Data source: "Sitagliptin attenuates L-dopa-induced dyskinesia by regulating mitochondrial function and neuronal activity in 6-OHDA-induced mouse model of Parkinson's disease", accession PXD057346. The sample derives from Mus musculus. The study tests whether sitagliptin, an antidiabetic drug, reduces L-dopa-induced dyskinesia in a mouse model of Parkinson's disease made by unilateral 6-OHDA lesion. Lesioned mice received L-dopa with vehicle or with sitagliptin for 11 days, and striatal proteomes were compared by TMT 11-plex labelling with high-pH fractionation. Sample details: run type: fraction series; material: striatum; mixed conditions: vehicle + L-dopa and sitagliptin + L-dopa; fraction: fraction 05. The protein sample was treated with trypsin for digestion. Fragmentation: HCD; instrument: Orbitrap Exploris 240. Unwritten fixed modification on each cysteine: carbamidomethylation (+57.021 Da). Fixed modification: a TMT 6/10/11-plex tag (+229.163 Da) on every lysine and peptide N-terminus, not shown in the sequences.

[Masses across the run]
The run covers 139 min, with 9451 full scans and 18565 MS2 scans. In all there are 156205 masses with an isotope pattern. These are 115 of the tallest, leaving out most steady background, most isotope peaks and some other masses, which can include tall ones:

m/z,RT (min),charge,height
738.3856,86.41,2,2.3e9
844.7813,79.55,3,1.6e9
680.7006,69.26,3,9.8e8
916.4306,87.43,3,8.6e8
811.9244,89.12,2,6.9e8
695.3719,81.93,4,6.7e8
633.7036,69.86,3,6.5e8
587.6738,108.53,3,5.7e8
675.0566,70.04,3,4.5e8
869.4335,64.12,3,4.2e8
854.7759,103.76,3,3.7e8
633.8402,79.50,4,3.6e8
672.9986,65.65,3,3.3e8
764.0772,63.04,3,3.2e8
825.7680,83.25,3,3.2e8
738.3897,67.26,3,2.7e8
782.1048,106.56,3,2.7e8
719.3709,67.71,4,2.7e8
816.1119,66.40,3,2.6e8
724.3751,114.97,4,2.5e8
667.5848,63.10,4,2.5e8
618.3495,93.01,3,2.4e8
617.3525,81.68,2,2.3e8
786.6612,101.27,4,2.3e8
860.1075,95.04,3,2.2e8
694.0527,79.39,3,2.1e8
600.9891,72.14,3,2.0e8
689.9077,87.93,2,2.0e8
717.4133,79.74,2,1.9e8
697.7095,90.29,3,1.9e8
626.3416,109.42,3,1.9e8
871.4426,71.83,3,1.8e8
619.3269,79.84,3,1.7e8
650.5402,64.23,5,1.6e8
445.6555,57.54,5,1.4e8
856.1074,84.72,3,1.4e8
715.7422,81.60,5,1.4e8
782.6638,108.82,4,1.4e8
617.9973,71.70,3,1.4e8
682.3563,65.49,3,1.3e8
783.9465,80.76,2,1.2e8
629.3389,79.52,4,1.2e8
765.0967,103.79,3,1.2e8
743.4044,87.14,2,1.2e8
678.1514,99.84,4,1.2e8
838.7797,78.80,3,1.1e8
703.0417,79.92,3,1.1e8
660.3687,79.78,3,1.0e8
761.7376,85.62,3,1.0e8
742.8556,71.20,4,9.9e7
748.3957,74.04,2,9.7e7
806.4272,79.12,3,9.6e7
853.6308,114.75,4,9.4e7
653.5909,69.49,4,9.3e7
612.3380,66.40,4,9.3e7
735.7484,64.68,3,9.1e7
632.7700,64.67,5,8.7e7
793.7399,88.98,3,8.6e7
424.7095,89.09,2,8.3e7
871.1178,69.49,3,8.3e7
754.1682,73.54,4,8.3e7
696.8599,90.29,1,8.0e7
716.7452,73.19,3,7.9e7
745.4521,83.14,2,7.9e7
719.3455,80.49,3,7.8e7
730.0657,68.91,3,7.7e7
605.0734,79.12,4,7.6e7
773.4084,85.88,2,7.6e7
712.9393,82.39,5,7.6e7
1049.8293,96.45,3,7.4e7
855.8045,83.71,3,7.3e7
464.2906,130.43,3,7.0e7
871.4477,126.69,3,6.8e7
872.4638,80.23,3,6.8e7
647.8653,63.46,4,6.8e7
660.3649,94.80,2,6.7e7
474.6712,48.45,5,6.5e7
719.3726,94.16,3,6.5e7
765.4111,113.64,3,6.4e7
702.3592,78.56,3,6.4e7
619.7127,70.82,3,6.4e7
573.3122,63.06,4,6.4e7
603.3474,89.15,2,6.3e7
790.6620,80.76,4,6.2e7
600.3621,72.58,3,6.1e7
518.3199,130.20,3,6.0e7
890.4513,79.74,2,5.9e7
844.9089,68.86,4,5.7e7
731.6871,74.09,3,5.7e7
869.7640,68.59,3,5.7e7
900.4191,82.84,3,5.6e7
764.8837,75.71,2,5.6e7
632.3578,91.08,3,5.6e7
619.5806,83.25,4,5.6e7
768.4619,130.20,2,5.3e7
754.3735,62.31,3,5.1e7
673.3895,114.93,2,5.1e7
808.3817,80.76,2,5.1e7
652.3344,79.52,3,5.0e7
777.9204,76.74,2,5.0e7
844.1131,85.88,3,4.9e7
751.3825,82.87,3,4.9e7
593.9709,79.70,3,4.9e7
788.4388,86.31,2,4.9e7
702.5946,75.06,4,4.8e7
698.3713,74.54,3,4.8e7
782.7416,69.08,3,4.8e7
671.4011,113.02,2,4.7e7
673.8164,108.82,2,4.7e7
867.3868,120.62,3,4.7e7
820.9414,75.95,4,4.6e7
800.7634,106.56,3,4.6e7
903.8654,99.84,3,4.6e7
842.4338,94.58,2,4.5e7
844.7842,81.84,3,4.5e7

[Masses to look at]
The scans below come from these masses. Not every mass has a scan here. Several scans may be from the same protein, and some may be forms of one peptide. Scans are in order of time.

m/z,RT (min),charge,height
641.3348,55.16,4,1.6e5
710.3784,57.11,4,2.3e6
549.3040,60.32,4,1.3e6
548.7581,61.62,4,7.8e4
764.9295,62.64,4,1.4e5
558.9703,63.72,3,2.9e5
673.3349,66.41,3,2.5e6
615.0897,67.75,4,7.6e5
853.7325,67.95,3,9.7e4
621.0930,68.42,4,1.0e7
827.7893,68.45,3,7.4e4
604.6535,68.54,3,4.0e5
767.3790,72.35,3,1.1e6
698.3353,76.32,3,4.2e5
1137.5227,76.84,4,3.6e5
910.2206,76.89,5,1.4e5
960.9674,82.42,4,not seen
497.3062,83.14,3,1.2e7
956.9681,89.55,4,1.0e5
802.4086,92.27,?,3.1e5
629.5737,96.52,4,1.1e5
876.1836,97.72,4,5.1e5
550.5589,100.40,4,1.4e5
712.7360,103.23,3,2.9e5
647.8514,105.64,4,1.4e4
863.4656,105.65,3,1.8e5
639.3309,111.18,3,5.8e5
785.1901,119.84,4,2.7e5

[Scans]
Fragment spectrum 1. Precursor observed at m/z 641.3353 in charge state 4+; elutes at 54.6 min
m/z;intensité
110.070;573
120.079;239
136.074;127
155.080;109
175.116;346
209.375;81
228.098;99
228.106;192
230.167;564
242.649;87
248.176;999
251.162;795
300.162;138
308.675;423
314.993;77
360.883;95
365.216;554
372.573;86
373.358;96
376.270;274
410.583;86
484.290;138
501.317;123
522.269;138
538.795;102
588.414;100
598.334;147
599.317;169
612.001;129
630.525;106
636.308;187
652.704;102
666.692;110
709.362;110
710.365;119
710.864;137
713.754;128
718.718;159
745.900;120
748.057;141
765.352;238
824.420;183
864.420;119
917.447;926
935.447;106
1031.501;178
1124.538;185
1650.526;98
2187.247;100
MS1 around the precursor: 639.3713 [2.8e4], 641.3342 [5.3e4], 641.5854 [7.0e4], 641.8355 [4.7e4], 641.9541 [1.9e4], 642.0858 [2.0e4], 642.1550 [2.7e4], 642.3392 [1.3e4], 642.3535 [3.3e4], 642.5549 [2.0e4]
Rank 1: YENEVALRQSVEADIN[Deamidated]GLRR
Confidence: 99%
Ions assigned:
136.07 → immonium Y
175.12 → y1
230.17 → intact tag
242.65 → y4-NH3(2+)
251.16 → y4(2+)
300.16 → y5-NH3(2+)
308.68 → y5(2+)
365.22 → y6(2+)
484.29 → y4-NH3
501.32 → y4
522.27 → b2
599.32 → y5-NH3
636.31 → b3
710.37 → b10(2+)
710.86 → b10(2+) isotope
765.35 → b4
824.42 → b12(2+)
864.42 → b5
917.45 → b14(2+)
935.45 → b6
1031.50 → b16(2+)

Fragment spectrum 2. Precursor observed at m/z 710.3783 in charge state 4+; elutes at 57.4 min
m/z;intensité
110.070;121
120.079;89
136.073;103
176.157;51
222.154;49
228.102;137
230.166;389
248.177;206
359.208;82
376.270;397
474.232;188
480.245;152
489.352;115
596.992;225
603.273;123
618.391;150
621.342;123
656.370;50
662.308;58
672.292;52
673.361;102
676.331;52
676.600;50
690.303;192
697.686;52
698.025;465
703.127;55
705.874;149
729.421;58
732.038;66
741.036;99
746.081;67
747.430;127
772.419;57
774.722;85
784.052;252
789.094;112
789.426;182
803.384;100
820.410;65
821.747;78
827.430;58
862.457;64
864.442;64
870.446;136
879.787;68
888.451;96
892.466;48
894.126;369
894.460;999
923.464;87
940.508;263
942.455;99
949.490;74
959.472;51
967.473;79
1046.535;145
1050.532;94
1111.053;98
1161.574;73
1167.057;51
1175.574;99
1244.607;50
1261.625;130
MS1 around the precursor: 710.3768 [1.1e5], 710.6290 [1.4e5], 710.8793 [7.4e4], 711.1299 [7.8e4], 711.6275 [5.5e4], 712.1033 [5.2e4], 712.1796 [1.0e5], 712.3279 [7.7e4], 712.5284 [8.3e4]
Rank 1: EDESIRPFKVETSDEEIK
Confidence: 99%
Ions assigned:
120.08 → immonium F
230.17 → intact tag
359.21 → b1
376.27 → y1
474.23 → b2
480.25 → b6(2+)
489.35 → y2
596.99 → b11(3+)
603.27 → b3
618.39 → y3
662.31 → a4
672.29 → b4-H2O
690.30 → b4
698.03 → b14(3+)
705.87 → p-H2O(4+)
729.42 → y4-H2O
741.04 → b15(3+)
746.08 → y15(3+)
747.43 → y4
772.42 → b9-NH3(2+)
784.05 → b16(3+)
789.09 → y16(3+)
789.43 → y16(3+) isotope
803.38 → b5
821.75 → b17(3+)
827.43 → y17(3+)
862.46 → y5
940.51 → y12(2+)
942.46 → b6-NH3
949.49 → y6
1046.54 → b14(2+)
1050.53 → y7
1111.05 → b15(2+)
1161.57 → y8-H2O
1167.06 → b16-NH3(2+)
1175.57 → b16(2+)
1261.63 → y9-NH3

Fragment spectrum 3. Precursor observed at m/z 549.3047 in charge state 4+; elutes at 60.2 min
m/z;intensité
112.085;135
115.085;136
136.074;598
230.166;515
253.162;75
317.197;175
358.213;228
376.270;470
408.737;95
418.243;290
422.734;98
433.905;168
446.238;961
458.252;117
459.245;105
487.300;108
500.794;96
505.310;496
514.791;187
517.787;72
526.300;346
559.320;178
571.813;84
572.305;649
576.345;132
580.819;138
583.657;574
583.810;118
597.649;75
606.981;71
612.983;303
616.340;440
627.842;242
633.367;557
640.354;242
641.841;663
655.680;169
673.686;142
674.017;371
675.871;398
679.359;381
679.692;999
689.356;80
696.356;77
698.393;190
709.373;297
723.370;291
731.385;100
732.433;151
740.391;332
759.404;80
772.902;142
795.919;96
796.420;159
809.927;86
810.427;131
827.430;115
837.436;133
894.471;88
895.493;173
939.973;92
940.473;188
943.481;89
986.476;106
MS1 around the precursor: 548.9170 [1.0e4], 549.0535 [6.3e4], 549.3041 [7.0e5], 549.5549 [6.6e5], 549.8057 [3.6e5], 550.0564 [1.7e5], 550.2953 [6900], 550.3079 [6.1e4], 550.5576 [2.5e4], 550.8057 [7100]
Rank 1: SELREALDRYVQEK
Confidence: 99%
Ions assigned:
112.09 → immonium R-NH3
136.07 → immonium Y
230.17 → intact tag
317.20 → b1
358.21 → b4(2+)
376.27 → y1
418.24 → a2
422.73 → b5(2+)
433.91 → b9(3+)
446.24 → b2
458.25 → b6(2+)
487.30 → y2-H2O
505.31 → y2
514.79 → b7(2+)
517.79 → y6-NH3(2+)
526.30 → y6(2+)
559.32 → b3
572.31 → b8(2+)
583.66 → y12(3+)
583.81 → y7(2+)
606.98 → b13(3+)
616.34 → y3-NH3
633.37 → y3
640.35 → y8(2+)
641.84 → b9-NH3(2+)
675.87 → y9(2+)
698.39 → b4-NH3
723.37 → b10-NH3(2+)
731.39 → y10-H2O(2+)
732.43 → y4
740.39 → y10(2+)
772.90 → b11-NH3(2+)
809.93 → y11-NH3(2+)
810.43 → y11-NH3(2+) isotope
827.43 → b5-NH3
895.49 → y5

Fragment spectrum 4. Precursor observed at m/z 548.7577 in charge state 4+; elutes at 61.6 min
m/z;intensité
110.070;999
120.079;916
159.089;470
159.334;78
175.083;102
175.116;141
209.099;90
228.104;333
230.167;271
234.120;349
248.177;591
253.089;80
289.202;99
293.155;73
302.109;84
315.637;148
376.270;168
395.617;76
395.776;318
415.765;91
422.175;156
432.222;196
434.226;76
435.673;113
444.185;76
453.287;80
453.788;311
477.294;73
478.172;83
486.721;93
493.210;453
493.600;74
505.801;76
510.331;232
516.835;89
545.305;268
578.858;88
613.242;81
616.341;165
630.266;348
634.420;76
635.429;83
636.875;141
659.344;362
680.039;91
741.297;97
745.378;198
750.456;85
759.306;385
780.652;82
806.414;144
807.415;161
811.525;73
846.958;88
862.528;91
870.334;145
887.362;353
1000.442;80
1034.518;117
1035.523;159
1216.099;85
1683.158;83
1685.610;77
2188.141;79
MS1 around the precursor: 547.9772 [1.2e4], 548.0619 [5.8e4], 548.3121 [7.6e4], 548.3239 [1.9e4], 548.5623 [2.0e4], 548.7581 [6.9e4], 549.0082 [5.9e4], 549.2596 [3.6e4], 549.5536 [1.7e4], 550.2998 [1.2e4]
Rank 1: NFEASLDWLQEHACSR
Confidence: 90%
Ions assigned:
110.07 → immonium H
120.08 → immonium F
159.09 → immonium W
175.12 → y1
209.10 → internal HA
230.17 → intact tag
302.11 → internal DW
315.64 → y5(2+)
422.18 → y3
435.67 → y7-NH3(2+)
444.19 → y7(2+)
493.21 → y4
613.24 → y5-NH3
630.27 → y5
741.30 → y6-H2O
759.31 → y6
870.33 → y7-NH3
887.36 → y7
1000.44 → b15-H2O(2+)

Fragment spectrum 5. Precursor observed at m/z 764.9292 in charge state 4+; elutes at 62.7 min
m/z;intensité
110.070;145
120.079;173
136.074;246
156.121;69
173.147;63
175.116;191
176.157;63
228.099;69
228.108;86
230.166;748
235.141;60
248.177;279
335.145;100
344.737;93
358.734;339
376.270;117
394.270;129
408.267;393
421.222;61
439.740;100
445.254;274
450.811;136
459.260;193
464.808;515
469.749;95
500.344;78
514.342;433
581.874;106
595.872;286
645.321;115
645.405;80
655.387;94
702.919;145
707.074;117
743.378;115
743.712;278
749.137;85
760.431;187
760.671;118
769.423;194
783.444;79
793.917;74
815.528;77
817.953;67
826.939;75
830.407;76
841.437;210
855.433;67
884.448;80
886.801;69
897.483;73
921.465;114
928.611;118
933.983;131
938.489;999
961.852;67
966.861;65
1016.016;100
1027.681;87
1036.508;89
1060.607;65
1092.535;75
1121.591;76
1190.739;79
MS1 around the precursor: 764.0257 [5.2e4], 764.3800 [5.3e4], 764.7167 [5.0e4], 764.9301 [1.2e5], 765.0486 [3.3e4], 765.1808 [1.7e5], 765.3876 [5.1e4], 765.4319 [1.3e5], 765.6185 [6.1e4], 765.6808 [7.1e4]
Rank 1: KEVIVYVDDNQKPPVGEGLNR
Confidence: 99%
Ions assigned:
136.07 → immonium Y
175.12 → y1
230.17 → intact tag
358.73 → b2(2+)
408.27 → b3(2+)
421.22 → y8(2+)
459.26 → y4
464.81 → b4(2+)
469.75 → y9(2+)
514.34 → b5(2+)
595.87 → b6(2+)
645.32 → y6
645.41 → b7(2+)
702.92 → b8(2+)
707.07 → b12(3+)
760.43 → b9(2+)
760.67 → p-NH3(4+)
769.42 → y12(2+)
815.53 → b3
826.94 → y13(2+)
841.44 → y8
884.45 → y14(2+)
921.47 → y9-NH3
928.61 → b4
933.98 → y15(2+)
938.49 → y9
1027.68 → b5
1121.59 → y18(2+)
1190.74 → b6

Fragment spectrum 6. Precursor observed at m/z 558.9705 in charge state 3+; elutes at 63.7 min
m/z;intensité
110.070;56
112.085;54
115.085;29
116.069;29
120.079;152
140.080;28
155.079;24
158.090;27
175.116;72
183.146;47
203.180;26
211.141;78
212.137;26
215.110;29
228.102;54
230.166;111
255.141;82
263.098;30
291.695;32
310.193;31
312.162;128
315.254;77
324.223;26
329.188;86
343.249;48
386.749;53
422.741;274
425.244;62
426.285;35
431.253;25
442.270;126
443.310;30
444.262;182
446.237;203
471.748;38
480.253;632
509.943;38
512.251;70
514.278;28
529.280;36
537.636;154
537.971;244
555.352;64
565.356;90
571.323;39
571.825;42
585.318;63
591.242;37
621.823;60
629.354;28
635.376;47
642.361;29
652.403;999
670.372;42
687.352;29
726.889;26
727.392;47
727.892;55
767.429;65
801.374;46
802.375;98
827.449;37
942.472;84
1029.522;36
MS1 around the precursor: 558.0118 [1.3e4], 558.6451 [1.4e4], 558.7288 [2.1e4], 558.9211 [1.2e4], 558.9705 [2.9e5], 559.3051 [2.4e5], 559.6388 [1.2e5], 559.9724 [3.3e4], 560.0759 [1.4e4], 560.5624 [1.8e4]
Rank 1: LM[Oxidation]RFDDPLLGPR
Confidence: 99%
Ions assigned:
112.09 → immonium R-NH3
120.08 → immonium F
155.08 → internal GP
158.09 → y1-NH3
175.12 → y1
183.15 → internal PL-CO
211.14 → internal PL
230.17 → intact tag
255.14 → y2-NH3
263.10 → internal FD
312.16 → y3-NH3
315.25 → a1
324.22 → internal PLL
329.19 → y3
343.25 → b1
425.24 → y4-NH3
426.29 → b2-CH4SO
442.27 → y4
512.25 → b6(2+)
537.64 → p-CH4SO(3+)
537.97 → p-CH4SO(3+) isotope
555.35 → y5
629.35 → b3-NH3
635.38 → y6-NH3
652.40 → y6
767.43 → y7
1029.52 → y9

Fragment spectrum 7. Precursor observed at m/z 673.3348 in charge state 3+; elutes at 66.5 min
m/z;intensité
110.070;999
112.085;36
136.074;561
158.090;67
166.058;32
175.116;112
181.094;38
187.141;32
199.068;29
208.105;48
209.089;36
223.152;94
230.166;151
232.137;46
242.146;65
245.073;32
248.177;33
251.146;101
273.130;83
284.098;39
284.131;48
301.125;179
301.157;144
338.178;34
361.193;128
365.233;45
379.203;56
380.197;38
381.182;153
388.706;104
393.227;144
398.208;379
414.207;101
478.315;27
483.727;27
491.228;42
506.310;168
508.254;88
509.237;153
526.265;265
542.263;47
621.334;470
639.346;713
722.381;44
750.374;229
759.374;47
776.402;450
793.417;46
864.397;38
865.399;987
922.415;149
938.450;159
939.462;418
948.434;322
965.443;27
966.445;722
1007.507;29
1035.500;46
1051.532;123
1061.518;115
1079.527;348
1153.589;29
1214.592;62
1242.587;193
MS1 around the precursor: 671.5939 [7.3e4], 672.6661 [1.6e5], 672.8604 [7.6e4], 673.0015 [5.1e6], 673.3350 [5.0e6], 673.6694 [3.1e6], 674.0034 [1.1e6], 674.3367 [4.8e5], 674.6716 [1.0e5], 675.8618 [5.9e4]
Rank 1: YLDEDTIYHLQPS[Dehydrated]GR
Confidence: 90%
Ions assigned:
110.07 → immonium H
112.09 → immonium R-NH3
136.07 → immonium Y
158.09 → y1-NH3
175.12 → y1
223.15 → internal HL-CO
230.17 → intact tag
232.14 → y2
242.15 → internal LQ
245.07 → internal DE
251.15 → internal HL
273.13 → internal YH-CO
284.13 → y3-NH3
301.13 → internal YH
301.16 → y3
365.23 → a1
379.20 → internal HLQ
380.20 → y4-H2O
381.18 → y4-NH3
388.71 → y7(2+)
393.23 → b1
398.21 → y4
414.21 → internal IYH
478.32 → a2
506.31 → b2
508.25 → y5-H2O
509.24 → y5-NH3
526.27 → y5
542.26 → internal YHLQ
621.33 → b3
639.35 → y6
722.38 → a4
750.37 → b4
759.37 → y7-NH3
776.40 → y7
865.40 → b5
938.45 → a6
939.46 → y8
948.43 → b6-H2O
966.45 → b6
1051.53 → a7
1061.52 → b7-H2O
1079.53 → b7
1153.59 → y10
1214.59 → a8
1242.59 → b8

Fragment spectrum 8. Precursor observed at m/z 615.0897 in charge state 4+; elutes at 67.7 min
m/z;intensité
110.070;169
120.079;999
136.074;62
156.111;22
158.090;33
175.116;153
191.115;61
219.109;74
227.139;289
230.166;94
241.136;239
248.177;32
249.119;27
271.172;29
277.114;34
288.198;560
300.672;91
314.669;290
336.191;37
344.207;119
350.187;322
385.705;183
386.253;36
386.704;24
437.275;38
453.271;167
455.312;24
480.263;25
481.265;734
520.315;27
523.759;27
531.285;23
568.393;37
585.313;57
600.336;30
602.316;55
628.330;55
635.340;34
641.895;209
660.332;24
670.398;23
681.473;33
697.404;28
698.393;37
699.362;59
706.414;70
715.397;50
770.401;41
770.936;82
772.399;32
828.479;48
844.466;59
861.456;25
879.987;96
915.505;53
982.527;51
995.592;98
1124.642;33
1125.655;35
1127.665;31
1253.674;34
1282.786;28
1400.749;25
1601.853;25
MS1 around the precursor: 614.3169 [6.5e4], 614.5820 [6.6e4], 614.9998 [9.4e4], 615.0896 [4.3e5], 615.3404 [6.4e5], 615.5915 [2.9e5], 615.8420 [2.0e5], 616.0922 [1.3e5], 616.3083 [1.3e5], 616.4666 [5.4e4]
Rank 1: GGHFAAFEEPKLLAQDIR
Confidence: 99%
Ions assigned:
110.07 → immonium H
120.08 → immonium F
158.09 → y1-NH3
175.12 → y1
191.12 → internal FA-CO
219.11 → internal FA
230.17 → intact tag
241.14 → b3(2+)
249.12 → internal FE-CO
271.17 → y2-NH3
277.11 → internal FE
288.20 → y2
314.67 → b4(2+)
344.21 → b2
350.19 → b5(2+)
385.71 → b6(2+)
453.27 → a3
455.31 → internal PK
481.27 → b3
523.76 → b8(2+)
531.29 → y4
568.39 → internal PKL
600.34 → a4
602.32 → y5
628.33 → b4
641.90 → y9(2+)
681.47 → internal PKLL
697.40 → y10-H2O(2+)
699.36 → b5
706.41 → y10(2+)
715.40 → y6
770.40 → b6
770.94 → y11(2+)
828.48 → y7
844.47 → y12(2+)
879.99 → y13(2+)
915.51 → y14(2+)
1282.79 → y9

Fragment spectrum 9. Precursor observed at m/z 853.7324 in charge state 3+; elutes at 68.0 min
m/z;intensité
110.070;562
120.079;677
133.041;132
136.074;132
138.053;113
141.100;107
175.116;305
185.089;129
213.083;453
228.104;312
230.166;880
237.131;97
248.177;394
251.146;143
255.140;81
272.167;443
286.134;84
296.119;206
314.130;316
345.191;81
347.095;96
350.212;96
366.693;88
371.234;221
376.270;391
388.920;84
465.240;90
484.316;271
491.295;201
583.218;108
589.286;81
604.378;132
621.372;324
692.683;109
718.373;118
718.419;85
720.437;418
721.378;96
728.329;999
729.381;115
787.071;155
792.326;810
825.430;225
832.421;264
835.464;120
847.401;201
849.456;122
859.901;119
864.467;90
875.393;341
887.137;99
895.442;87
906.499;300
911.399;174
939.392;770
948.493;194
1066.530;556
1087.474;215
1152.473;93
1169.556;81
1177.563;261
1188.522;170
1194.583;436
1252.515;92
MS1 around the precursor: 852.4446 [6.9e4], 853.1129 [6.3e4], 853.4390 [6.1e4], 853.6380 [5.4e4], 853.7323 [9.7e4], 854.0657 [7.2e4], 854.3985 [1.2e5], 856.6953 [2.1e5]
Rank 1: M[Oxidation]ENGDFPDTIQCADVHLVPR
Confidence: 99%
Ions assigned:
110.07 → immonium H
120.08 → immonium F
133.04 → immonium C(cam)
175.12 → y1
185.09 → internal PD-CO
213.08 → internal PD
230.17 → intact tag
237.13 → internal VH
251.15 → internal HL
255.14 → y2-NH3
272.17 → y2
286.13 → internal ADV
296.12 → internal PDT-H2O
314.13 → internal PDT
347.10 → internal CAD
350.21 → internal VHL
371.23 → y3
465.24 → internal DVHL
484.32 → y4
589.29 → y10-NH3(2+)
621.37 → y5
720.44 → y6
728.33 → y19(3+)
792.33 → b5
835.46 → y7
875.39 → b6-CH4SO
906.50 → y8
911.40 → a6
939.39 → b6
1066.53 → y9
1087.47 → b8-CH4SO
1177.56 → y10-NH3
1188.52 → b9-CH4SO
1194.58 → y10
1252.52 → b9

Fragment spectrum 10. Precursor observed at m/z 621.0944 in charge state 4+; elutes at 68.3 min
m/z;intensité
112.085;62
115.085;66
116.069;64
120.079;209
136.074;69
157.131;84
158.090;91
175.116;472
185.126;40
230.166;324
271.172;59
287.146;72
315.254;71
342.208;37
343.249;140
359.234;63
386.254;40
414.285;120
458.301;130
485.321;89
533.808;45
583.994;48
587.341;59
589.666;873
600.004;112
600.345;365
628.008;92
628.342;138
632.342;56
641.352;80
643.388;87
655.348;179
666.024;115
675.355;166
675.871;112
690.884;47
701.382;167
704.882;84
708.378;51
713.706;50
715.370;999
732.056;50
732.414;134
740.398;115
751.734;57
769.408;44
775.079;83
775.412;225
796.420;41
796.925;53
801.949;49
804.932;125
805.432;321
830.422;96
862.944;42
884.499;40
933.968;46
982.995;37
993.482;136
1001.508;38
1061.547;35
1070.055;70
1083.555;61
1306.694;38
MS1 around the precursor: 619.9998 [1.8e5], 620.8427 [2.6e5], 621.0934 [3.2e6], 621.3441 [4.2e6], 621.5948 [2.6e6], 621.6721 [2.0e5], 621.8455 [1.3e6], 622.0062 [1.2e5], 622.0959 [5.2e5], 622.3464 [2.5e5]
Rank 1: LAADDFRLKYENEVALR
Confidence: 99%
Ions assigned:
112.09 → immonium R-NH3
120.08 → immonium F
136.07 → immonium Y
157.13 → internal AL-CO
158.09 → y1-NH3
175.12 → y1
185.13 → internal AL
230.17 → intact tag
271.17 → y2-NH3
315.25 → a1
342.21 → y3-NH3
343.25 → b1
359.23 → y3
414.29 → b2
458.30 → y4
485.32 → b3
587.34 → y5
589.67 → y12(3+)
600.35 → b4
628.01 → y13(3+)
628.34 → y13(3+) isotope
632.34 → b12(3+)
675.36 → b13(3+)
675.87 → y9(2+)
701.38 → y6
708.38 → b14(3+)
713.71 → y16(3+)
715.37 → b5
732.06 → b15(3+)
732.41 → y10(2+)
801.95 → y11-NH3(2+)
830.42 → y7
993.48 → y8
1001.51 → b7-NH3
1061.55 → y16-NH3(2+)
1070.06 → y16(2+)

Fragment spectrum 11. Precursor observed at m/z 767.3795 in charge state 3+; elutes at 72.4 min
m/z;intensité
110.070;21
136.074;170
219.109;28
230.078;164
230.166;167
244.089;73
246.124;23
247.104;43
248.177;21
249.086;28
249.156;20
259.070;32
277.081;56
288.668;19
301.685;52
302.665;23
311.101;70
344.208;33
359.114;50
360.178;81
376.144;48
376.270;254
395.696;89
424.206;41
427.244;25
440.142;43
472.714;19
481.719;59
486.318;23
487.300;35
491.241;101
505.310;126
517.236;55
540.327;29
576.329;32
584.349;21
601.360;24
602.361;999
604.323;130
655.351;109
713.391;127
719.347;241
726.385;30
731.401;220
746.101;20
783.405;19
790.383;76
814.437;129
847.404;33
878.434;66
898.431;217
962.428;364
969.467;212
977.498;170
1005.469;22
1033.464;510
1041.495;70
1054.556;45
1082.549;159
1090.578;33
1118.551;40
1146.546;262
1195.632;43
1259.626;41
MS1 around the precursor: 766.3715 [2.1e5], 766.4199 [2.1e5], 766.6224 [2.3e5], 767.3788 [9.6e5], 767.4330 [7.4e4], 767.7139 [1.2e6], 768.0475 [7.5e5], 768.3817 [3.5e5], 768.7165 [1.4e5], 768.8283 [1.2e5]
Rank 1: NM[Oxidation]IDAGDALIYM[Oxidation]EPEK
Confidence: 99%
Ions assigned:
136.07 → immonium Y
230.17 → intact tag
244.09 → internal DAG
249.09 → internal M[Oxidation]E-CO
259.07 → internal M[Oxidation]E-H2O
277.08 → internal M[Oxidation]E
301.69 → y3(2+)
311.10 → internal YM[Oxidation]
344.21 → b1
359.11 → internal DAGD
376.14 → internal M[Oxidation]ID
376.27 → y1
427.24 → b2-CH4SO
440.14 → internal YM[Oxidation]E
487.30 → y2-H2O
491.24 → b2
505.31 → y2
540.33 → b3-CH4SO
576.33 → a3
584.35 → y3-H2O
602.36 → y3
604.32 → b3
655.35 → b4-CH4SO
713.39 → y4-H2O
719.35 → b4
726.39 → b5-CH4SO
731.40 → y4
783.41 → b6-CH4SO
790.38 → b5
814.44 → y5-CH4SO
847.40 → b6
878.43 → y5
898.43 → b7-CH4SO
962.43 → b7
969.47 → b8-CH4SO
977.50 → y6-CH4SO
1005.47 → a8
1033.46 → b8
1041.50 → y6
1082.55 → b9-CH4SO
1090.58 → y7-CH4SO
1118.55 → a9
1146.55 → b9
1195.63 → b10-CH4SO
1259.63 → b10

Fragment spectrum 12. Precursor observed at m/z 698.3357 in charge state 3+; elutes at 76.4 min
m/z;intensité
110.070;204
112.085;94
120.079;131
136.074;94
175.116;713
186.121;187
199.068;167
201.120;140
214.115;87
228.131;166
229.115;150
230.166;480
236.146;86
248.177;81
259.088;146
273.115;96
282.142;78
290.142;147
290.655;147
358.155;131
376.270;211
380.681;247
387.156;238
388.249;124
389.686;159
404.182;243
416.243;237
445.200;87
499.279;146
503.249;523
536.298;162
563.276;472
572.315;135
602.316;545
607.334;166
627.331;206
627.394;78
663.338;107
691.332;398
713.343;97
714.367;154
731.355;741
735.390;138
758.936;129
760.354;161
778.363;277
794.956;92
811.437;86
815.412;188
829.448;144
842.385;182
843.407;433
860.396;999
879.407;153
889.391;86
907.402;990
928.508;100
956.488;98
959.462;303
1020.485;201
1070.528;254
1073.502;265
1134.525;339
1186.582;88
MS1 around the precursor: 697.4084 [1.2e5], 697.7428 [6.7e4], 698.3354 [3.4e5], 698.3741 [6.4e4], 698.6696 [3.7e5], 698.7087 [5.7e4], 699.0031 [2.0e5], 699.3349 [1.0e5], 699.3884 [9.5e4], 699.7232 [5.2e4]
Rank 1: WM[Oxidation]QSELNVEEVVNDR
Confidence: 99%
Ions assigned:
112.09 → immonium R-NH3
175.12 → y1
186.12 → internal NV-CO
201.12 → internal VE-CO
214.12 → internal NV
228.13 → internal LN
229.12 → internal VE
230.17 → intact tag
259.09 → internal EE
273.12 → y2-NH3
290.14 → y2
358.16 → internal VEE
387.16 → y3-NH3
388.25 → a1
404.18 → y3
416.24 → b1
499.28 → b2-CH4SO
503.25 → y4
563.28 → b2
602.32 → y5
627.33 → b3-CH4SO
663.34 → a3
691.33 → b3
713.34 → y6-H2O
714.37 → b4-CH4SO
731.36 → y6
760.35 → b4-H2O
778.36 → b4
842.39 → y7-H2O
843.41 → b5-CH4SO
860.40 → y7
879.41 → a5
889.39 → b5-H2O
907.40 → b5
956.49 → b6-CH4SO
959.46 → y8
1020.49 → b6
1070.53 → b7-CH4SO
1073.50 → y9
1134.53 → b7
1186.58 → y10

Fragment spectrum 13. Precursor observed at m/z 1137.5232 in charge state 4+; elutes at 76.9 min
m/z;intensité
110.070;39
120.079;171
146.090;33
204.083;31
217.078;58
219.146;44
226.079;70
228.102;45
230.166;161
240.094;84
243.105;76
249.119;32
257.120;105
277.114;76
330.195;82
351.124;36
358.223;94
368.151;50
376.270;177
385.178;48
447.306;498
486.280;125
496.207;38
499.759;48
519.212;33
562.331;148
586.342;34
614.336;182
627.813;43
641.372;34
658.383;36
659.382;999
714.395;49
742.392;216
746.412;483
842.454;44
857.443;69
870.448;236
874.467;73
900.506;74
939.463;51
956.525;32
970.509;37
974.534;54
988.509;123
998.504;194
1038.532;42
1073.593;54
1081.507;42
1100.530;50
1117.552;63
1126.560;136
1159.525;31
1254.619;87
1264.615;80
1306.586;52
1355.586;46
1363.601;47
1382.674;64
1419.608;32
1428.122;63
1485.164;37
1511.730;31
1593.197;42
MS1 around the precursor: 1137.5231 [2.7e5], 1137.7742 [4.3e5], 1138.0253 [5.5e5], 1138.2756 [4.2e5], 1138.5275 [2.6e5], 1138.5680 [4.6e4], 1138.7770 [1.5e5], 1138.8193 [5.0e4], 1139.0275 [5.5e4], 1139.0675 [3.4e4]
Rank 1: QQQQQQQQQQQEQQHSSFEDELSEVFENQSPDAK
Confidence: 99%
Ions assigned:
110.07 → immonium H
120.08 → immonium F
217.08 → internal SE
230.17 → intact tag
243.11 → internal NQ
249.12 → internal FE-CO
257.12 → internal QQ
277.11 → internal FE
330.20 → y4(2+)
358.22 → b1
376.27 → y1
385.18 → internal QQQ
447.31 → y2
486.28 → b2
519.21 → internal FENQ
562.33 → y3
586.34 → a3
614.34 → b3
641.37 → y4-H2O
659.38 → y4
714.40 → a4
742.39 → b4
746.41 → y5
842.45 → a5
857.44 → y6-NH3
870.45 → b5
874.47 → y6
970.51 → a6
988.51 → y7
998.50 → b6
1100.53 → y8-NH3
1117.55 → y8
1126.56 → b7
1159.53 → b17-NH3(2+)
1254.62 → b8
1264.62 → y9
1363.60 → b20(2+)
1382.67 → b9
1419.61 → b21-NH3(2+)
1428.12 → b21(2+)

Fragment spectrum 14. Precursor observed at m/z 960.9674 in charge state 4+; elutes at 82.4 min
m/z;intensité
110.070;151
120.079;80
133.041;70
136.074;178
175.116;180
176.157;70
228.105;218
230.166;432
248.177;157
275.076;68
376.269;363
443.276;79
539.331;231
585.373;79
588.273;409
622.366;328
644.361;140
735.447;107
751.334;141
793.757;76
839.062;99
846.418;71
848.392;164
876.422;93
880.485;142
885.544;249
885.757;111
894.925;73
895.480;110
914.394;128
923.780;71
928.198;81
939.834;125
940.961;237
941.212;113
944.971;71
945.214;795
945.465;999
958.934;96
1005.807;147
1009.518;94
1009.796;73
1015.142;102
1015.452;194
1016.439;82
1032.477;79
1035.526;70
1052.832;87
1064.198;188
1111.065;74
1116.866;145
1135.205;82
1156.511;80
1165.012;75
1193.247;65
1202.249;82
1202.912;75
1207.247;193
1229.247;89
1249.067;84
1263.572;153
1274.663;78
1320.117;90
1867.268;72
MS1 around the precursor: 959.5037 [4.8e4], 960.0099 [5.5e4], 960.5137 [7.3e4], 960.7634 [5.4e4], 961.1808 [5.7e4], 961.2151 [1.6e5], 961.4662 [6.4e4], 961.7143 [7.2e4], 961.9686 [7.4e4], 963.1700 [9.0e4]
Rank 1: ENDYYTPTGEFRVDREGSPVLLNCLM[Oxidation]YK
Confidence: 90%
Ions assigned:
120.08 → immonium F
133.04 → immonium C(cam)
136.07 → immonium Y
230.17 → intact tag
376.27 → y1
539.33 → y2
588.27 → b3
622.37 → y3-CH4SO
735.45 → y4-CH4SO
751.33 → b4
885.76 → b21(3+)
895.48 → y5-CH4SO
914.39 → b5
944.97 → p-CH4SO(4+)
958.93 → b14(2+)
1009.52 → y6-CH4SO
1015.45 → b6
1165.01 → b18-NH3(2+)

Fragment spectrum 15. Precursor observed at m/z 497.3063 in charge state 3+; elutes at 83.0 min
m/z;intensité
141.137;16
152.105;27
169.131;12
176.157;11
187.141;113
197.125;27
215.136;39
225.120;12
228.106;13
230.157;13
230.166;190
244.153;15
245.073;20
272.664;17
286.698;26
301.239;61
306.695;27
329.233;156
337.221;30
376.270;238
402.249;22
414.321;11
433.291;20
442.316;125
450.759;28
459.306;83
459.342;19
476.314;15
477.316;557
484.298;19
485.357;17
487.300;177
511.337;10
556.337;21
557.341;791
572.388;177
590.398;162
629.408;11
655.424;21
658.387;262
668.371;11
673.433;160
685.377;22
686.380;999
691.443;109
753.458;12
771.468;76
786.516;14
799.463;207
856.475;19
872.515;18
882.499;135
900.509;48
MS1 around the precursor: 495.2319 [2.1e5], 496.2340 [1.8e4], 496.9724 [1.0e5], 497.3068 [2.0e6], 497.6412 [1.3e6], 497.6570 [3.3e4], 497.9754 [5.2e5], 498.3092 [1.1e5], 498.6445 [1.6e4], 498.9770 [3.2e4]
Rank 1: VLDELTLTK
Confidence: 99%
Ions assigned:
187.14 → internal LT-CO
197.13 → internal LT-H2O
215.14 → internal LT
230.16 → y2-H2O(2+)
230.17 → intact tag
245.07 → internal DE
286.70 → y3-H2O(2+)
301.24 → a1
329.23 → b1
337.22 → y4-H2O(2+)
376.27 → y1
414.32 → a2
442.32 → b2
459.31 → y2-H2O
477.32 → y2
557.34 → b3
572.39 → y3-H2O
590.40 → y3
658.39 → a4
668.37 → b4-H2O
673.43 → y4-H2O
686.38 → b4
691.44 → y4
771.47 → a5
786.52 → y5-H2O
799.46 → b5
872.52 → a6
882.50 → b6-H2O
900.51 → b6

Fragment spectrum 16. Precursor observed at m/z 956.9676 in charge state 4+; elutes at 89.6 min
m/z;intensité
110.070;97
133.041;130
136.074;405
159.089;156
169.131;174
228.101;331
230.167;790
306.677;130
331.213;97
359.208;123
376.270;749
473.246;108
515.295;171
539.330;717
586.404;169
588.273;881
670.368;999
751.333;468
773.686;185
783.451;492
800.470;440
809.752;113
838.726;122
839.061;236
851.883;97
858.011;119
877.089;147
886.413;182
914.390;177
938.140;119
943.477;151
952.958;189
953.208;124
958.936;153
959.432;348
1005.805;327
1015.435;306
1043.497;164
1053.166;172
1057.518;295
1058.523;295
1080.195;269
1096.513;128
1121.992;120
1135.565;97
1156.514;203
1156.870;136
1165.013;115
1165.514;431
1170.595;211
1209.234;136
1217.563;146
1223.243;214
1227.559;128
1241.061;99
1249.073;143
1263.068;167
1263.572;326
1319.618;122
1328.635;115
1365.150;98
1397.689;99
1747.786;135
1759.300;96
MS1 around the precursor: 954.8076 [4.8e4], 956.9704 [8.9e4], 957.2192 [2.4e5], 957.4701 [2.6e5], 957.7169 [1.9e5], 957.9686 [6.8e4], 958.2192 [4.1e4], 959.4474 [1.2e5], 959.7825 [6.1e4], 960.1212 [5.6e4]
Against scan 14, this peptide measures about 16.00 Da lighter. Recurring here: scan 14's b3, b4, b5, b6, b14(2+), y1 and y2.
Rank 1: ENDYYTPTGEFRVDREGSPVLLNCLMYK
Confidence: 90%
Ions assigned:
133.04 → immonium C(cam)
136.07 → immonium Y
230.17 → intact tag
331.21 → a1
359.21 → b1
376.27 → y1
473.25 → b2
539.33 → y2
588.27 → b3
670.37 → y3
751.33 → b4
783.45 → y4
851.88 → b12(2+)
914.39 → b5
943.48 → y5
958.94 → b14(2+)
959.43 → b14(2+) isotope
1015.44 → b6
1057.52 → y6
1058.52 → y6 isotope
1165.01 → b18-NH3(2+)
1170.60 → y7
1263.07 → b20-NH3(2+)
1263.57 → b20-NH3(2+) isotope
1319.62 → b21-NH3(2+)

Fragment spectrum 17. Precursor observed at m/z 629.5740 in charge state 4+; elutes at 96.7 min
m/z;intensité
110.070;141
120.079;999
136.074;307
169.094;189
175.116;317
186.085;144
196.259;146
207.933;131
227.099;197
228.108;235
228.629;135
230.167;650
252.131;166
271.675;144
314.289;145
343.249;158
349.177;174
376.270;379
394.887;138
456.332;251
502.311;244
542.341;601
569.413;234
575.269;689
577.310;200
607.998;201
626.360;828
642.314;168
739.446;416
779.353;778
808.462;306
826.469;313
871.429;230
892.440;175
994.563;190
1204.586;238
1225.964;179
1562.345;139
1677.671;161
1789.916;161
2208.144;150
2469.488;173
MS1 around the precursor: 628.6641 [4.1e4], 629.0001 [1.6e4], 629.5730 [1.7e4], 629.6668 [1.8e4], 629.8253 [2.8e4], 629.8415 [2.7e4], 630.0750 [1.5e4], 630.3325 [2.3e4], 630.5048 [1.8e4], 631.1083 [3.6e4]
Rank 1: GPLELSPAYGPPGSALGFPESSR
Confidence: 90%
Ions assigned:
120.08 → immonium F
136.07 → immonium Y
169.09 → internal PA
175.12 → y1
227.10 → internal PE
230.17 → intact tag
252.13 → internal GPP
349.18 → y3
575.27 → y5
626.36 → b4
642.31 → y13-H2O(2+)
739.45 → b5
779.35 → y7
808.46 → b6-H2O
826.47 → b6
892.44 → y8
994.56 → b8
1204.59 → y12

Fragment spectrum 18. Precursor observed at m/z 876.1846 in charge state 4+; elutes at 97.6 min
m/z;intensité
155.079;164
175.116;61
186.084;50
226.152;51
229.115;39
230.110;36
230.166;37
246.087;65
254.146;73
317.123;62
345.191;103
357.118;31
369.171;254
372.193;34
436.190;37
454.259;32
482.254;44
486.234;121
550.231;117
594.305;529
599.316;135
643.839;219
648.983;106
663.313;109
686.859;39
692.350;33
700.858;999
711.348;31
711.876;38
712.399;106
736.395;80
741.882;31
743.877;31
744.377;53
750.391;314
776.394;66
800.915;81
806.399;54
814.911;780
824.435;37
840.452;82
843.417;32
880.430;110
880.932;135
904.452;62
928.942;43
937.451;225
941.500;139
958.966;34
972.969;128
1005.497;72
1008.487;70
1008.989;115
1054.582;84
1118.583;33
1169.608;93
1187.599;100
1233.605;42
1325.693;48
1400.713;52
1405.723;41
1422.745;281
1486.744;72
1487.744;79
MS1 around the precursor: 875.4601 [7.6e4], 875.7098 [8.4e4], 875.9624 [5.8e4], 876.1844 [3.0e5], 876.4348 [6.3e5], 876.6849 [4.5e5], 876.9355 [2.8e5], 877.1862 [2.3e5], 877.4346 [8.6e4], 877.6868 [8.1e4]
Rank 1: DLRNVSTGDVNVEMNAAPGVDLTQLLNNM[Oxidation]R
Confidence: 99%
Ions assigned:
155.08 → internal PG
175.12 → y1
186.08 → internal NA
229.12 → internal VE
230.11 → internal TQ
230.17 → intact tag
246.09 → internal MN
254.15 → internal PGV
317.12 → internal MNA
345.19 → b1
369.17 → internal PGVD
372.19 → y3-CH4SO
436.19 → y3
482.25 → internal PGVDL
486.23 → y4-CH4SO
550.23 → y4
594.31 → b9(2+)
599.32 → y5-CH4SO
643.84 → b10(2+)
663.31 → y5
692.35 → b11-NH3(2+)
700.86 → b11(2+)
711.88 → y13-CH4SO(2+)
712.40 → y6-CH4SO
741.88 → b12-NH3(2+)
743.88 → y13(2+)
744.38 → y13(2+) isotope
750.39 → b12(2+)
776.39 → y6
806.40 → b13-NH3(2+)
814.91 → b13(2+)
840.45 → y7-CH4SO
880.43 → b14(2+)
880.93 → b14(2+) isotope
904.45 → y7
928.94 → b15-NH3(2+)
937.45 → b15(2+)
941.50 → y8-CH4SO
972.97 → b16(2+)
1005.50 → y8
1008.49 → b17(2+)
1008.99 → b17(2+) isotope
1054.58 → y9-CH4SO
1118.58 → y9
1169.61 → y10-CH4SO
1187.60 → b9
1233.61 → y10
1325.69 → y12-CH4SO
1400.71 → b11
1422.75 → y13-CH4SO
1486.74 → y13
1487.74 → y13 isotope

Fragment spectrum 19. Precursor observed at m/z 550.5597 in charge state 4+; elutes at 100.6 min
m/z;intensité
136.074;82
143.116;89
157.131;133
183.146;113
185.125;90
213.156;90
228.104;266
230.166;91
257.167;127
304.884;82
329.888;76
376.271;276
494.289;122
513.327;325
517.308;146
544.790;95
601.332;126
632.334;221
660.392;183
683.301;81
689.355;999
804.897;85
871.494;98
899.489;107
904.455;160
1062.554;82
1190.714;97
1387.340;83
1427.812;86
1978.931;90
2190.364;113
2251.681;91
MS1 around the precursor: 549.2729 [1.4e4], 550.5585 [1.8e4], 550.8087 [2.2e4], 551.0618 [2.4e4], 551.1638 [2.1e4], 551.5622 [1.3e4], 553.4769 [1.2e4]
Rank 1: SSLDGPIVLAIEDFHK
Confidence: 99%
Ions assigned:
157.13 → internal LA-CO
185.13 → internal LA
213.16 → internal IV
230.17 → intact tag
257.17 → y2(2+)
376.27 → y1
513.33 → y2
517.31 → b3
544.79 → y7(2+)
601.33 → y8(2+)
632.33 → b4
660.39 → y3
689.36 → b5
871.49 → a7
899.49 → b7
904.46 → y5

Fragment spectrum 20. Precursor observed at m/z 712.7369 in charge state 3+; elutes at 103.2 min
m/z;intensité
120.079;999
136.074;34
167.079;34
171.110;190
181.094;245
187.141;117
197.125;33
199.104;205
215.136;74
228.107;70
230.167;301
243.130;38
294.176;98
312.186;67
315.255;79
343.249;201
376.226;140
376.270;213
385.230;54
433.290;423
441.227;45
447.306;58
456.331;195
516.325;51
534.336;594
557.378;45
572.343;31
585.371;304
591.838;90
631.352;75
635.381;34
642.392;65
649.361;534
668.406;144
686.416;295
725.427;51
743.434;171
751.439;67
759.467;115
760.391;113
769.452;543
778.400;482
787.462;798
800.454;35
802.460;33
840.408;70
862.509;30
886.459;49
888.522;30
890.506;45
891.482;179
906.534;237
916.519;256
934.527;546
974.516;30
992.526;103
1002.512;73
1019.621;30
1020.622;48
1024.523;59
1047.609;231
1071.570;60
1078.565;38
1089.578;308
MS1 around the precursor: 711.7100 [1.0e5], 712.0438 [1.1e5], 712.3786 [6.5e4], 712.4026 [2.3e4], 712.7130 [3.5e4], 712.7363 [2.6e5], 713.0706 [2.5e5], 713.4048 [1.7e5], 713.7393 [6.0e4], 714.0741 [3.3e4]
Rank 1: ILETTFIPTIEDTGK
Confidence: 99%
Ions assigned:
120.08 → immonium F
171.11 → internal PT-CO
181.09 → internal PT-H2O
187.14 → internal TI-CO
197.13 → internal TI-H2O
199.10 → internal PT
215.14 → internal TI
230.17 → intact tag
243.13 → internal LE
294.18 → internal IPT-H2O
312.19 → internal IPT
315.26 → a1
343.25 → b1
376.27 → y1
433.29 → y2
441.23 → internal PTIE
456.33 → b2
516.33 → y3-H2O
534.34 → y3
557.38 → a3
585.37 → b3
631.35 → y4-H2O
649.36 → y4
668.41 → b4-H2O
686.42 → b4
759.47 → a5
760.39 → y5-H2O
769.45 → b5-H2O
778.40 → y5
787.46 → b5
891.48 → y6
906.53 → a6
916.52 → b6-H2O
934.53 → b6
974.52 → y7-H2O
992.53 → y7
1019.62 → a7
1047.61 → b7
1071.57 → y8-H2O
1089.58 → y8

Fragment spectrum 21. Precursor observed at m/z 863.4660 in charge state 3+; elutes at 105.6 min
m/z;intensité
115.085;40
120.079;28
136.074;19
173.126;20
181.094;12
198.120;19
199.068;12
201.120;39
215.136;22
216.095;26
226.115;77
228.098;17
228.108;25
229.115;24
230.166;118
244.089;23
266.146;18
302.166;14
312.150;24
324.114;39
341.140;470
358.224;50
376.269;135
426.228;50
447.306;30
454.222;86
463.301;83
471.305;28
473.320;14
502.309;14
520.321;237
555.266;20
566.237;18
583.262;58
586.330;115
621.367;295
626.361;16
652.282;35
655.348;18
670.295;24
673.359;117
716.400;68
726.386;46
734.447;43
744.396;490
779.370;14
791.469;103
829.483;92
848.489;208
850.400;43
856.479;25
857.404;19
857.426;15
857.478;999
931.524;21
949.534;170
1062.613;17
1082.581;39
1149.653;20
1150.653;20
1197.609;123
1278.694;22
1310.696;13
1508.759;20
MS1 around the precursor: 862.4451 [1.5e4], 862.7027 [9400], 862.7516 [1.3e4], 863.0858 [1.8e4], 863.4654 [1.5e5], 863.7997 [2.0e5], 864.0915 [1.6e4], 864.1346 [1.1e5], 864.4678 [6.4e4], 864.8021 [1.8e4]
Rank 1: QLN[Deamidated]SALPQDIESLTGGLTGSK
Confidence: 99%
Ions assigned:
173.13 → internal SL-CO
198.12 → internal PQ-CO
201.12 → internal SL
215.14 → internal LT
216.10 → internal TGG
226.12 → internal PQ
229.12 → internal LN[Deamidated]
230.17 → intact tag
244.09 → internal QD
302.17 → internal SLT
341.14 → internal PQD
358.22 → b1
376.27 → y1
454.22 → internal LPQD
463.30 → y2
471.31 → b2
502.31 → y3-H2O
520.32 → y3
583.26 → internal PQDIE
586.33 → b3
621.37 → y4
655.35 → b4-H2O
670.30 → internal PQDIES
673.36 → b4
716.40 → a5
726.39 → b5-H2O
734.45 → y5
744.40 → b5
791.47 → y6
829.48 → a6
848.49 → y7
857.48 → b6
931.52 → y8-H2O
949.53 → y8
1062.61 → y9
1082.58 → b8
1149.65 → y10
1150.65 → y10 isotope
1197.61 → b9
1278.69 → y11
1310.70 → b10
1508.76 → b12-H2O

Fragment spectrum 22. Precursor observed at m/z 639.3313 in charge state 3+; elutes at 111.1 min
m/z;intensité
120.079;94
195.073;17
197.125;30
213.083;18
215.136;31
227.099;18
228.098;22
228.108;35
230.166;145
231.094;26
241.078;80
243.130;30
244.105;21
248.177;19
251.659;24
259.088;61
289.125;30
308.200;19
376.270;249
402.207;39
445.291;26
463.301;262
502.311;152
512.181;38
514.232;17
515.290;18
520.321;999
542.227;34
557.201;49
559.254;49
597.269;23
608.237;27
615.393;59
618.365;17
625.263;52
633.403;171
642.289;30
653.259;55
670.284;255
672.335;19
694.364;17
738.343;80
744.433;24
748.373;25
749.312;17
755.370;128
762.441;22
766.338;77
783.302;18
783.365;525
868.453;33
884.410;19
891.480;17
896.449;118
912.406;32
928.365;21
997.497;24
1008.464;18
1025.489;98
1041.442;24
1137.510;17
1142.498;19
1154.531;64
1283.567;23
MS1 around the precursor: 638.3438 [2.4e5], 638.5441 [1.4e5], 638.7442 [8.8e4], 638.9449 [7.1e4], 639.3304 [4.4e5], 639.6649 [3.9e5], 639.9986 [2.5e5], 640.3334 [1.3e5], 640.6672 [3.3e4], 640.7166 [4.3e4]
Rank 1: not identified

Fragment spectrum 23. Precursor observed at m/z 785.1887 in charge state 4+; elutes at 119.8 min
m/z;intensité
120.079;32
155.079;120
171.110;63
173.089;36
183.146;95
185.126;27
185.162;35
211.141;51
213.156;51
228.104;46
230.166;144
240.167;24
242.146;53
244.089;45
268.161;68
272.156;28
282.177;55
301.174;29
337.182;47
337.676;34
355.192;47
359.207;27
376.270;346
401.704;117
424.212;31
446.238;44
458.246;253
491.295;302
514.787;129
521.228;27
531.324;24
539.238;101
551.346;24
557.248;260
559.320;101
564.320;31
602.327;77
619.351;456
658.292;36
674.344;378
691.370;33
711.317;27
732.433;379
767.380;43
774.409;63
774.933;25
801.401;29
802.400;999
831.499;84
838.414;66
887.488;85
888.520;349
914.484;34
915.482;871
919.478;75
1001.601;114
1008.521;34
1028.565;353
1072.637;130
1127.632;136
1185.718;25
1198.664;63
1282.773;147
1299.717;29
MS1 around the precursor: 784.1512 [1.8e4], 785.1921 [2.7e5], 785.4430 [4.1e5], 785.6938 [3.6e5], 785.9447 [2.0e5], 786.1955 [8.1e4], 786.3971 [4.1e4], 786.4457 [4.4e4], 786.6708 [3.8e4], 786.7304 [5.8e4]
Rank 1: ESLDQIIVATPGLSSDPIALGVLQDK
Confidence: 99%
Ions assigned:
155.08 → internal PG
171.11 → internal VA
173.09 → internal AT
183.15 → internal PI-CO
185.13 → internal IA
185.16 → internal IV-CO
211.14 → internal PI
213.16 → internal IV
230.17 → intact tag
242.15 → internal QI
244.09 → internal DQ
268.16 → internal PGL
272.16 → internal VAT
282.18 → internal PIA
301.17 → y3-H2O(2+)
355.19 → internal PGLS
359.21 → b1
376.27 → y1
446.24 → b2
491.30 → y2
531.32 → a3
551.35 → internal PIALGV
557.25 → internal PGLSSD
559.32 → b3
602.33 → y3-NH3
619.35 → y3
674.34 → b4
732.43 → y4
774.41 → a5
802.40 → b5
831.50 → y5
887.49 → a6
888.52 → y6
915.48 → b6
1001.60 → y7
1028.57 → b7
1072.64 → y8
1127.63 → b8
1185.72 → y9
1198.66 → b9
1282.77 → y10
1299.72 → b10

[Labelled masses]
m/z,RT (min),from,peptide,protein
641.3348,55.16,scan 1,YENEVALRQSVEADIN[Deamidated]GLRR,"KRT10 of Homo sapiens (or a close relative), a contaminant"
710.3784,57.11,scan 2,EDESIRPFKVETSDEEIK,Ephx1
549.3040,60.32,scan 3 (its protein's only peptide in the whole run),SELREALDRYVQEK,Eif2b4 (rests on one peptide)
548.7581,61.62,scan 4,NFEASLDWLQEHACSR,Lars1
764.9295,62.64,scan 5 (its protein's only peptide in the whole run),KEVIVYVDDNQKPPVGEGLNR,Nup98 (rests on one peptide)
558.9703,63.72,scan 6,LM[Oxidation]RFDDPLLGPR,Lars1
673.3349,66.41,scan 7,YLDEDTIYHLQPS[Dehydrated]GR,Mat2a
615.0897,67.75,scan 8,GGHFAAFEEPKLLAQDIR,Ephx1
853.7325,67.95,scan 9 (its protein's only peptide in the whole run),M[Oxidation]ENGDFPDTIQCADVHLVPR,Klni (rests on one peptide)
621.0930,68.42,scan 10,LAADDFRLKYENEVALR,"KRT10 of Homo sapiens (or a close relative), a contaminant"
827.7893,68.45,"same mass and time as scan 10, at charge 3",LAADDFRLKYENEVALR,"KRT10 of Homo sapiens (or a close relative), a contaminant"
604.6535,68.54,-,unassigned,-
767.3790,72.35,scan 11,NM[Oxidation]IDAGDALIYM[Oxidation]EPEK,Lars1
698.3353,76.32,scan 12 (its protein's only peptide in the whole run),WM[Oxidation]QSELNVEEVVNDR,Mix23 (rests on one peptide)
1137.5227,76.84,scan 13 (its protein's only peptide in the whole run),QQQQQQQQQQQEQQHSSFEDELSEVFENQSPDAK,Chga (rests on one peptide)
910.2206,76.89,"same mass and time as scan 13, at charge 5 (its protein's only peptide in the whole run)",QQQQQQQQQQQEQQHSSFEDELSEVFENQSPDAK,Chga (rests on one peptide)
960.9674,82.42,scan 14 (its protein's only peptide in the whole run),ENDYYTPTGEFRVDREGSPVLLNCLM[Oxidation]YK,Stt3a (rests on one peptide)
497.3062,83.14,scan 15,VLDELTLTK,"KRT10 of Homo sapiens (or a close relative), a contaminant"
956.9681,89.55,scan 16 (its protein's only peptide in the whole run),ENDYYTPTGEFRVDREGSPVLLNCLMYK,Stt3a (rests on one peptide)
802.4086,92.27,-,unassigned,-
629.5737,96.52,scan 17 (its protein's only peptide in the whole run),GPLELSPAYGPPGSALGFPESSR,Sec16a (rests on one peptide)
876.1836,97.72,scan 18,DLRNVSTGDVNVEMNAAPGVDLTQLLNNM[Oxidation]R,"KRT10 of Homo sapiens (or a close relative), a contaminant"
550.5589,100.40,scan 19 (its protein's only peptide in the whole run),SSLDGPIVLAIEDFHK,Cyfip2 (rests on one peptide)
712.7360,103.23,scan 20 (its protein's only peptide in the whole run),ILETTFIPTIEDTGK,Vcam1 (rests on one peptide)
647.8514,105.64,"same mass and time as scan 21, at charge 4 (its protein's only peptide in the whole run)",QLN[Deamidated]SALPQDIESLTGGLTGSK,Ppfia2 (rests on one peptide)
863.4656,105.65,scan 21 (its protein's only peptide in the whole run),QLN[Deamidated]SALPQDIESLTGGLTGSK,Ppfia2 (rests on one peptide)
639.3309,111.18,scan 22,unassigned,-
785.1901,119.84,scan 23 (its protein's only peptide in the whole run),ESLDQIIVATPGLSSDPIALGVLQDK,Ubl7 (rests on one peptide)

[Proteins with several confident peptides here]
- Scans 1, 10, 15 and 18: 4 peptides of Keratin, type I cytoskeletal 10 (KRT10, P13645, Homo sapiens), a common contaminant. These scans cover residues 229-266 and 293-322 of its 584 residues.
- Scans 2 and 8: 2 peptides of Epoxide hydrolase 1 (Ephx1, Q9D379). These scans cover residues 44-61 and 429-446 of its 455 residues.
- Scans 4, 6 and 11: 3 peptides of Leucine--tRNA ligase, cytoplasmic (Lars1, Q8BMJ2). These scans cover residues 499-514, 562-577 and 1117-1128 of its 1178 residues.